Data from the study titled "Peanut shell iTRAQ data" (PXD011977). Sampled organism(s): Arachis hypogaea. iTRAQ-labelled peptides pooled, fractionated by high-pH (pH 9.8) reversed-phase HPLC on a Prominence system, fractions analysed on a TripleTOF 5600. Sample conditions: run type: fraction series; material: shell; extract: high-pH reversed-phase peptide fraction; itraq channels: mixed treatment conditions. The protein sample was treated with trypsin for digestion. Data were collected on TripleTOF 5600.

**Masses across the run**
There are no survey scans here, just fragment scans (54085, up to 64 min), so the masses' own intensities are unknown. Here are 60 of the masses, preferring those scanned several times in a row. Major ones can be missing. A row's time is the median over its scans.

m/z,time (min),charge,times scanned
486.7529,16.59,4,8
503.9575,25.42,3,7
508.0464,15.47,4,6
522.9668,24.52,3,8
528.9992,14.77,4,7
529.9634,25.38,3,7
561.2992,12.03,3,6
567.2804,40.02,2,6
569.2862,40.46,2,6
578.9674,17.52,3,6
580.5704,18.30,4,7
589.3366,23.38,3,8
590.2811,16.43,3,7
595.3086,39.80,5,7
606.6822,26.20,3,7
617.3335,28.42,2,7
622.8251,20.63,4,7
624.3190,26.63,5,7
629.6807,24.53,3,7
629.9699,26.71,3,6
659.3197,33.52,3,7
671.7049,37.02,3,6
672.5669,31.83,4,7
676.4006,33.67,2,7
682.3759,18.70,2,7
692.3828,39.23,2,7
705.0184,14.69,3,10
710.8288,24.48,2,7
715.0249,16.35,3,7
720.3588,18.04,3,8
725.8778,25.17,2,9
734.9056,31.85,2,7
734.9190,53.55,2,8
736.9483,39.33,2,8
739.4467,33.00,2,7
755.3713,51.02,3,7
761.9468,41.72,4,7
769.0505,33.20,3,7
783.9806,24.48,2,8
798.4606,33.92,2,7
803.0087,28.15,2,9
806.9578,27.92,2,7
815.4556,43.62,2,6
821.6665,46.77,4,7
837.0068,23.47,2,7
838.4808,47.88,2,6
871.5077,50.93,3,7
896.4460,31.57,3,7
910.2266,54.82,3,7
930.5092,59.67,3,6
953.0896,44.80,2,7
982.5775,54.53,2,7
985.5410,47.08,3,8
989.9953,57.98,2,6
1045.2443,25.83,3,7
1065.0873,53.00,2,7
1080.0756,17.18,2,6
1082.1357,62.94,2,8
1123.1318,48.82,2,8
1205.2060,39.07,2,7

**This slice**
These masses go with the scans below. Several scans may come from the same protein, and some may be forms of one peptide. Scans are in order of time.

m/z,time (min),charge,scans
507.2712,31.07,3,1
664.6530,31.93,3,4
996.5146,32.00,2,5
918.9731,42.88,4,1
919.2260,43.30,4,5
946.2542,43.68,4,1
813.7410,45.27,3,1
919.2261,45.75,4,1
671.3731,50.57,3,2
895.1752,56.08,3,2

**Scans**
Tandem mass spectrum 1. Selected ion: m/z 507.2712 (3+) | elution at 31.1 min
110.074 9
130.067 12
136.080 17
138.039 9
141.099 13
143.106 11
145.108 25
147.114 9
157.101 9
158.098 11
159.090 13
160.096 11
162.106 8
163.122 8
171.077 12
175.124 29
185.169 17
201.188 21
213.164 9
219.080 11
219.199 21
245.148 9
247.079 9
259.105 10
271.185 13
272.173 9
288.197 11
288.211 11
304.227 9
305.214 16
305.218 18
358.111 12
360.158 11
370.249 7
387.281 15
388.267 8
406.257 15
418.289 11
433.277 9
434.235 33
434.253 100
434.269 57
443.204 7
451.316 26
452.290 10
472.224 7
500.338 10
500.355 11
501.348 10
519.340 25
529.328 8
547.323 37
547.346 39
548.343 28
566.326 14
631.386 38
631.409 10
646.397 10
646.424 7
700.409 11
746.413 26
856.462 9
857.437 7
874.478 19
Ions assigned: none made
Hits: no confident match

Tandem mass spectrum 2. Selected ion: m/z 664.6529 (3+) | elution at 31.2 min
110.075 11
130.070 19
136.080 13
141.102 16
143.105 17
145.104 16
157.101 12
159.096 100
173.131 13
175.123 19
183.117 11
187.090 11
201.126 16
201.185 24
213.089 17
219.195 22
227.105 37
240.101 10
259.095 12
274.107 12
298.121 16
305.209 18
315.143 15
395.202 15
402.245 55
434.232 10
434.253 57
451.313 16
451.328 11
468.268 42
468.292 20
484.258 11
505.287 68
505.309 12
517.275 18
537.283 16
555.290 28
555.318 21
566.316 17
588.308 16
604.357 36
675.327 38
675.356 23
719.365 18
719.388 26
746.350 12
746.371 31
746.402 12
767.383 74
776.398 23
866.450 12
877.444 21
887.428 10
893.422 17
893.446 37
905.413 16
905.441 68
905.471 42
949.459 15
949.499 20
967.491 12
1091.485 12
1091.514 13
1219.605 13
Ions assigned: 227.105 = y2-H2O | 305.209 = intact tag | 434.253 = b1 | 505.287 = b2 | 604.357 = b3 | 719.388 = b4 | 776.398 = b5 | 877.444 = a6 | 887.428 = b6-H2O | 905.441 = b6 | 1091.514 = b7 | 1219.605 = b8
Hits:
1. (+304.21)-EAVDGEWQQVTTVEP, almost certain
Protein: Uncharacterized protein (Ahy_B01g052265, A0A445ANY5)
Likely interfering peptide: (+304.21)-YSPDVTMFASADLNR, charge 3, m/z 664.32; its peaks: 402.245 = y3 | 588.308 = y5 | 746.371 = y7 | 767.383 = b4 | 866.450 = b5 | 967.491 = b6

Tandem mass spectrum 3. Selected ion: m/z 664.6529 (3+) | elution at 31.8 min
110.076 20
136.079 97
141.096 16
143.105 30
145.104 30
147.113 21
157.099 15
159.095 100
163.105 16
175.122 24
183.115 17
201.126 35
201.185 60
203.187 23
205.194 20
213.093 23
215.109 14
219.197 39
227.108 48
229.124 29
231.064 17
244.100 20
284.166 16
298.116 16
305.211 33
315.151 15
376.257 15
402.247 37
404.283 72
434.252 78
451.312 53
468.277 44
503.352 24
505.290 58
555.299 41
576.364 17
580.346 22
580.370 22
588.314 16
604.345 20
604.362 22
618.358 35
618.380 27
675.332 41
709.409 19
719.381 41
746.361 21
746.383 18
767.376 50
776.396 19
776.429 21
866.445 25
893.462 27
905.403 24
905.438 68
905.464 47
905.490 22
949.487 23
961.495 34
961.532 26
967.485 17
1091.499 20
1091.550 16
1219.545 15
The same precursor as scan 2. The peaks in common include scan 2's b1, b2, b3, b4 and b5.
Ions assigned: 305.211 = intact tag | 434.252 = b1 | 505.290 = b2 | 576.364 = a3 | 604.362 = b3 | 719.381 = b4 | 776.396 = b5 | 905.464 = b6 | 1091.550 = b7
Hits:
1. (+304.21)-EAVDGEWQQVTTVEP, highly likely
Protein: Uncharacterized protein (Ahy_B01g052265, A0A445ANY5)

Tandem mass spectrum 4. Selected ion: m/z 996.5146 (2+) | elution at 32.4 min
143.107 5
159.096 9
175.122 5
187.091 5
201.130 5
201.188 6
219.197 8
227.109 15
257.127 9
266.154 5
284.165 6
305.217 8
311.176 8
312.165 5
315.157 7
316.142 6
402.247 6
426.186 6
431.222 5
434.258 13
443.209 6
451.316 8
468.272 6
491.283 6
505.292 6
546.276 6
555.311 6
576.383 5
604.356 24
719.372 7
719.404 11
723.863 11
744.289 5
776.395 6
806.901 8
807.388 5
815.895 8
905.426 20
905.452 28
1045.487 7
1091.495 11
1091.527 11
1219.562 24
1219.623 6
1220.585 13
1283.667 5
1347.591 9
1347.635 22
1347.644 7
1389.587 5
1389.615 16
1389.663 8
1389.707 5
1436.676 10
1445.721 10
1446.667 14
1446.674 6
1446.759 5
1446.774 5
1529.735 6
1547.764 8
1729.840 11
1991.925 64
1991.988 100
The same neutral mass as scan 2, at another charge. Shared peaks include that scan's b1, b2, b3, b6 and b7.
Ions assigned: 434.258 = b1 | 505.292 = b2 | 546.276 = y5 | 604.356 = b3 | 905.452 = b6 | 1091.527 = b7 | 1347.644 = b9 | 1529.735 = b11-H2O | 1547.764 = b11 | 1991.988 = precursor
Hits:
1. (+304.21)-EAVDGEWQQVTTVEP, almost certain
Protein: Uncharacterized protein (Ahy_B01g052265, A0A445ANY5)

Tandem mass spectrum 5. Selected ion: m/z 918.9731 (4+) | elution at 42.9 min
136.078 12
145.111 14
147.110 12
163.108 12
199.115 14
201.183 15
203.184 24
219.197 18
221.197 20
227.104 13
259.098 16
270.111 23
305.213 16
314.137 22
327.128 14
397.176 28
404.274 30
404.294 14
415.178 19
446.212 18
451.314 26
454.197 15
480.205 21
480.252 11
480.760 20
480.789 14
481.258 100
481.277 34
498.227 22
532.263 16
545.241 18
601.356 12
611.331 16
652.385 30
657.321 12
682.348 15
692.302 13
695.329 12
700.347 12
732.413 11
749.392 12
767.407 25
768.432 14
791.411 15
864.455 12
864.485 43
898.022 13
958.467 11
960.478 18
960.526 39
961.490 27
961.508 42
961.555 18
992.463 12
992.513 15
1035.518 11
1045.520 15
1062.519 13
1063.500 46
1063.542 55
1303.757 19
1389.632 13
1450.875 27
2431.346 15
Ions assigned: 305.213 = intact tag | 404.274 = b1 | 451.314 = y1 | 601.356 = b3-H2O | 652.385 = y4 | 960.526 = y7 | 1045.520 = b8-NH3
Hits:
1. (+304.21)-VSQNGSNAPGDGFAFFIAPTDTTIPPNSGGK(+304.21), about even
Protein: Legume lectin domain-containing protein (Ahy_A07g036498, A0A445CGD5), if the peptide is right

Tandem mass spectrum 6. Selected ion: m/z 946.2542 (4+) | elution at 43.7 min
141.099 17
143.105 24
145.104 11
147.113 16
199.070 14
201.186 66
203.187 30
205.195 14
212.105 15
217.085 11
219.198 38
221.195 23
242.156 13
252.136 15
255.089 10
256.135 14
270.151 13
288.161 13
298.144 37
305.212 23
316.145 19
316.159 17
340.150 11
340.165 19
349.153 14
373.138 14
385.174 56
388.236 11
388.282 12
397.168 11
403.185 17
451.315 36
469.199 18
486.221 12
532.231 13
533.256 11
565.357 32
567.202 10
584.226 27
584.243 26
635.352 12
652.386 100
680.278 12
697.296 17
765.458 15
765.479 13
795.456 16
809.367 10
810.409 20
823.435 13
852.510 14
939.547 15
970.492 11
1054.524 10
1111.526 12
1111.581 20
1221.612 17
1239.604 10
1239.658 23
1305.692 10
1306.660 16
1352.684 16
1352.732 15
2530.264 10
Ions assigned: 199.070 = b2-H2O | 217.085 = b2 | 288.161 = a3 | 298.144 = b3-H2O | 305.212 = intact tag | 316.145 = b3 | 340.165 = internal PNQ | 373.138 = internal QED | 385.174 = b4-H2O | 403.185 = b4 | 451.315 = y1 | 486.221 = internal QEDL | 532.231 = b5-H2O | 565.357 = y2 | 652.386 = y3 | 765.479 = y4 | 852.510 = y5 | 939.547 = y6 | 1111.581 = y8 | 1239.658 = y9 | 1352.732 = y10
Hits:
1. (+42.01)-SSVSFTFNK(+304.21)FEPNQEDLILQGDSSISNK(+304.21), highly likely
Protein: Legume lectin domain-containing protein (Ahy_A07g036498, A0A445CGD5)

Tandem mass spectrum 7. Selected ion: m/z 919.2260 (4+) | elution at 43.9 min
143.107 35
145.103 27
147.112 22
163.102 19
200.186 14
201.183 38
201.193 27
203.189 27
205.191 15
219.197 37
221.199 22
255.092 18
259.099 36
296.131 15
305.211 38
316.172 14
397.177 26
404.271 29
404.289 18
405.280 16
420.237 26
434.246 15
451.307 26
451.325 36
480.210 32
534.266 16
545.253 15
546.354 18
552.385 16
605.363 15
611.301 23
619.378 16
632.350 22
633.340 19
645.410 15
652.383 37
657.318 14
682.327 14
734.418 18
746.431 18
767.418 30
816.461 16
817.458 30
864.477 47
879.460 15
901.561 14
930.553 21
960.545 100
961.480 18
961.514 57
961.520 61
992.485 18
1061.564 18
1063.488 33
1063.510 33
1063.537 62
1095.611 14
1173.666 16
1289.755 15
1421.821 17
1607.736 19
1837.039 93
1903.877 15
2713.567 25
Ions assigned: 451.325 = y1 | 619.378 = b3 | 652.383 = y4 | 960.545 = y7 | 992.485 = b7 | 1063.537 = b8 | 1607.736 = b14
Hits:
1. (+304.21)-VSQN(+0.98)GSNAPGDGFAFFIAPTDTTIPPNSGGK(+304.21), about even
2. (+304.21)-VSQNGSN(+0.98)APGDGFAFFIAPTDTTIPPNSGGK(+304.21), less likely
Too few site-determining ions to place the modification firmly.
Protein: Legume lectin domain-containing protein (Ahy_A07g036498, A0A445CGD5), if the peptide is right

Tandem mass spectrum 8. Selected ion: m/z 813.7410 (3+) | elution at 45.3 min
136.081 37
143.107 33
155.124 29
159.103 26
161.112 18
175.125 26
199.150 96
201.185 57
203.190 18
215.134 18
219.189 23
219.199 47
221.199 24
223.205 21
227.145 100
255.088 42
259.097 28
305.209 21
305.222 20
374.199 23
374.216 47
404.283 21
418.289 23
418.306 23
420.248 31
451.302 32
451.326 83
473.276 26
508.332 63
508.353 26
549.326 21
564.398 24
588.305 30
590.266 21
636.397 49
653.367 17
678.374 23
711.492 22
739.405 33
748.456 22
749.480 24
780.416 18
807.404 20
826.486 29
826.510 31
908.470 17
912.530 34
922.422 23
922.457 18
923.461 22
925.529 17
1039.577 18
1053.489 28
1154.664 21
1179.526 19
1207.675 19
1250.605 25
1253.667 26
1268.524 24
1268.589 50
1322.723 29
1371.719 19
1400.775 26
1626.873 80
Ions assigned: 305.209 = intact tag | 418.289 = b1 | 451.326 = y1 | 508.332 = y2 | 636.397 = y3 | 678.374 = b3 | 749.480 = y4 | 912.530 = y5 | 922.457 = b5 | 1053.489 = b6 | 1179.526 = b8-H2O | 1268.589 = b9
Hits:
1. (+304.21)-LMEEDMGSAMQYLQGK(+304.21), almost certain
Protein: BHLH domain-containing protein (Ahy_B01g055206, A0A445AVM4)

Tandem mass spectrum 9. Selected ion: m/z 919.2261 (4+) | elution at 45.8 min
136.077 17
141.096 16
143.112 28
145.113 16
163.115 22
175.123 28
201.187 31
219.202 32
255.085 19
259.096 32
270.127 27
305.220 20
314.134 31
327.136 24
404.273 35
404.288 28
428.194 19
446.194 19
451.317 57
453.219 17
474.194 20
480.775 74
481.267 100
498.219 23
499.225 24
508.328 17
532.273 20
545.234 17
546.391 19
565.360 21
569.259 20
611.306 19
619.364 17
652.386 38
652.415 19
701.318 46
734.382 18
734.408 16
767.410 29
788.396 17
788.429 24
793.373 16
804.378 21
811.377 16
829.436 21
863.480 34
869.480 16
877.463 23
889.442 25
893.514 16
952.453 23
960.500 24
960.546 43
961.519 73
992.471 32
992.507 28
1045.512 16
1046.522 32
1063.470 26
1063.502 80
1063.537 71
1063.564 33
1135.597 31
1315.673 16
Ions assigned: 314.134 = internal PTD | 404.288 = b1 | 451.317 = y1 | 480.775 = y7²⁺ | 545.234 = internal PGDGFA | 565.360 = y3 | 619.364 = b3 | 652.386 = y4 | 734.408 = b4 | 863.480 = y6 | 960.546 = y7 | 992.507 = b7 | 1045.512 = b8-H2O | 1046.522 = b8-NH3 | 1063.537 = b8
Hits:
1. (+304.21)-VSQN(+0.98)GSNAPGDGFAFFIAPTDTTIPPNSGGK(+304.21), about even
2. (+304.21)-VSQNGSN(+0.98)APGDGFAFFIAPTDTTIPPNSGGK(+304.21), less likely
Too few site-determining ions to place the modification firmly.
Protein: Legume lectin domain-containing protein (Ahy_A07g036498, A0A445CGD5)

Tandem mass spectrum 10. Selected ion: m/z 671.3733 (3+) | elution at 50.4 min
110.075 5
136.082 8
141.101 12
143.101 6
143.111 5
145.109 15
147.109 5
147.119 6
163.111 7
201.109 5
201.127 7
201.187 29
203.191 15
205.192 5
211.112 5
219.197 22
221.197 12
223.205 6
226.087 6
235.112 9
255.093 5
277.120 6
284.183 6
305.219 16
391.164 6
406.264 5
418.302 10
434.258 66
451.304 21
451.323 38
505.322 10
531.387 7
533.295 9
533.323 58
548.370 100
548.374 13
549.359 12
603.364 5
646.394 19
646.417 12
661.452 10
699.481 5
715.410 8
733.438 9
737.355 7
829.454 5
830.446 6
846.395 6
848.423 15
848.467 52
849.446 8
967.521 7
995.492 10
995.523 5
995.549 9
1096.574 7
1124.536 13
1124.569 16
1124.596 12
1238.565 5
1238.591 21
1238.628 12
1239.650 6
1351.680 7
Ions assigned: 277.120 = internal FE | 406.264 = a1 | 434.258 = b1 | 451.323 = y1 | 505.322 = a2 | 533.323 = b2 | 548.370 = y2 | 646.417 = b3 | 661.452 = y3 | 733.438 = b4 | 830.446 = b5-H2O | 848.467 = b5 | 995.523 = b6 | 1124.569 = b7 | 1238.628 = b8 | 1351.680 = b9
Hits:
1. (+304.21)-EVLSDFENLLPK(+304.21), almost certain
Protein: glutamate synthase (NADH) (Ahy_A08g038034, A0A445BSF0)

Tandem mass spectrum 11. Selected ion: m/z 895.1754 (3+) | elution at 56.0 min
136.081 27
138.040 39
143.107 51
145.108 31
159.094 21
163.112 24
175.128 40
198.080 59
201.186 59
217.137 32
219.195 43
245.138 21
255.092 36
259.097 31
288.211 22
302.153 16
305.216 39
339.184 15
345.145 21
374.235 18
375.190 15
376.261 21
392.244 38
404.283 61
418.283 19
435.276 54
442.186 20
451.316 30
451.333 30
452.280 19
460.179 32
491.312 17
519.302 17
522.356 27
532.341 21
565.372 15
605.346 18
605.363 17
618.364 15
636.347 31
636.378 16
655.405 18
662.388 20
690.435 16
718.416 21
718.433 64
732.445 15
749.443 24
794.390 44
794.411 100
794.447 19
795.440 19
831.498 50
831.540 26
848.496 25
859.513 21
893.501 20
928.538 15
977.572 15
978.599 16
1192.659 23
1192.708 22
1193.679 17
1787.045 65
Ions assigned: 305.216 = intact tag | 404.283 = b1 | 451.316 = y1 | 491.312 = b2 | 522.356 = y2 | 605.363 = b3 | 718.433 = b4 | 831.540 = b5 | 978.599 = b6 | 1192.708 = b8
Hits:
1. (+304.21)-VSNIIFVDLPFGTGFSYAK(+304.21), almost certain
Protein: Serine carboxypeptidase-like (Ahy_A02g007130, A0A445EC50)

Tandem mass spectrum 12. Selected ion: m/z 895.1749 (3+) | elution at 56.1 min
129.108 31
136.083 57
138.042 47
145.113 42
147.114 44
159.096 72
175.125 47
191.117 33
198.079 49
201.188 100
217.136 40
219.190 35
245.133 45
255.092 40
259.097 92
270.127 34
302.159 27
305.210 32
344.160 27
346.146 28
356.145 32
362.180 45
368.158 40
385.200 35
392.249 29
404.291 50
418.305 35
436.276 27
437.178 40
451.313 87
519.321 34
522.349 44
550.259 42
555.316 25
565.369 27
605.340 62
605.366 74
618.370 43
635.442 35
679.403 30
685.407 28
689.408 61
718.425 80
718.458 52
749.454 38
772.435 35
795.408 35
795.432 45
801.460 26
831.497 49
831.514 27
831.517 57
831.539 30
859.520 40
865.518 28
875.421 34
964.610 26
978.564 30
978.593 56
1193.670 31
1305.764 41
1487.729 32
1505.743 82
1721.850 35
Same precursor as scan 11 and at about the same time. The peaks in common include scan 11's b3, b4, b6, y1 and y2.
Ions assigned: 305.210 = intact tag | 451.313 = y1 | 522.349 = y2 | 605.366 = b3 | 685.407 = y3 | 718.425 = b4 | 772.435 = y4 | 795.408 = y12-NH3²⁺ | 831.517 = b5 | 978.593 = b6 | 1305.764 = b9
Hits:
1. (+304.21)-VSNIIFVDLPFGTGFSYAK(+304.21), highly likely
Protein: Serine carboxypeptidase-like (Ahy_A02g007130, A0A445EC50)

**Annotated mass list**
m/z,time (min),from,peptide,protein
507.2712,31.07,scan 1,unknown,-
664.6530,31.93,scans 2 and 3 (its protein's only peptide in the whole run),(+304.21)-EAVDGEWQQVTTVEP,Uncharacterized protein (A0A445ANY5) (rests on one peptide)
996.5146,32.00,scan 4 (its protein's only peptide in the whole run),(+304.21)-EAVDGEWQQVTTVEP,Uncharacterized protein (A0A445ANY5) (rests on one peptide)
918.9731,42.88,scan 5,(+304.21)-VSQNGSNAPGDGFAFFIAPTDTTIPPNSGGK(+304.21) (uncertain),"Legume lectin domain-containing protein (A0A445CGD5), if the peptide is right"
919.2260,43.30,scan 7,(+304.21)-VSQN(+0.98)GSNAPGDGFAFFIAPTDTTIPPNSGGK(+304.21) (only a guess),"Legume lectin domain-containing protein (A0A445CGD5), if the peptide is right"
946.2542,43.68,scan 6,(+42.01)-SSVSFTFNK(+304.21)FEPNQEDLILQGDSSISNK(+304.21),Legume lectin domain-containing protein (A0A445CGD5)
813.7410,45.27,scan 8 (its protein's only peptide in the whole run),(+304.21)-LMEEDMGSAMQYLQGK(+304.21),BHLH domain-containing protein (A0A445AVM4) (rests on one peptide)
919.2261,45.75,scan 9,(+304.21)-VSQN(+0.98)GSNAPGDGFAFFIAPTDTTIPPNSGGK(+304.21) (site uncertain),Legume lectin domain-containing protein (A0A445CGD5)
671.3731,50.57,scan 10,(+304.21)-EVLSDFENLLPK(+304.21),glutamate synthase (NADH) (A0A445BSF0)
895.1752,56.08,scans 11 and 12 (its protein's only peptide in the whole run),(+304.21)-VSNIIFVDLPFGTGFSYAK(+304.21),Serine carboxypeptidase-like (A0A445EC50) (rests on one peptide)

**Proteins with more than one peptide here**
- Scans 6 and 9: 2 peptides of Legume lectin domain-containing protein (Ahy_A07g036498, A0A445CGD5). These scans cover residues 2-29 and 77-107 of its 278 residues. Scans 5 and 7 may belong here too.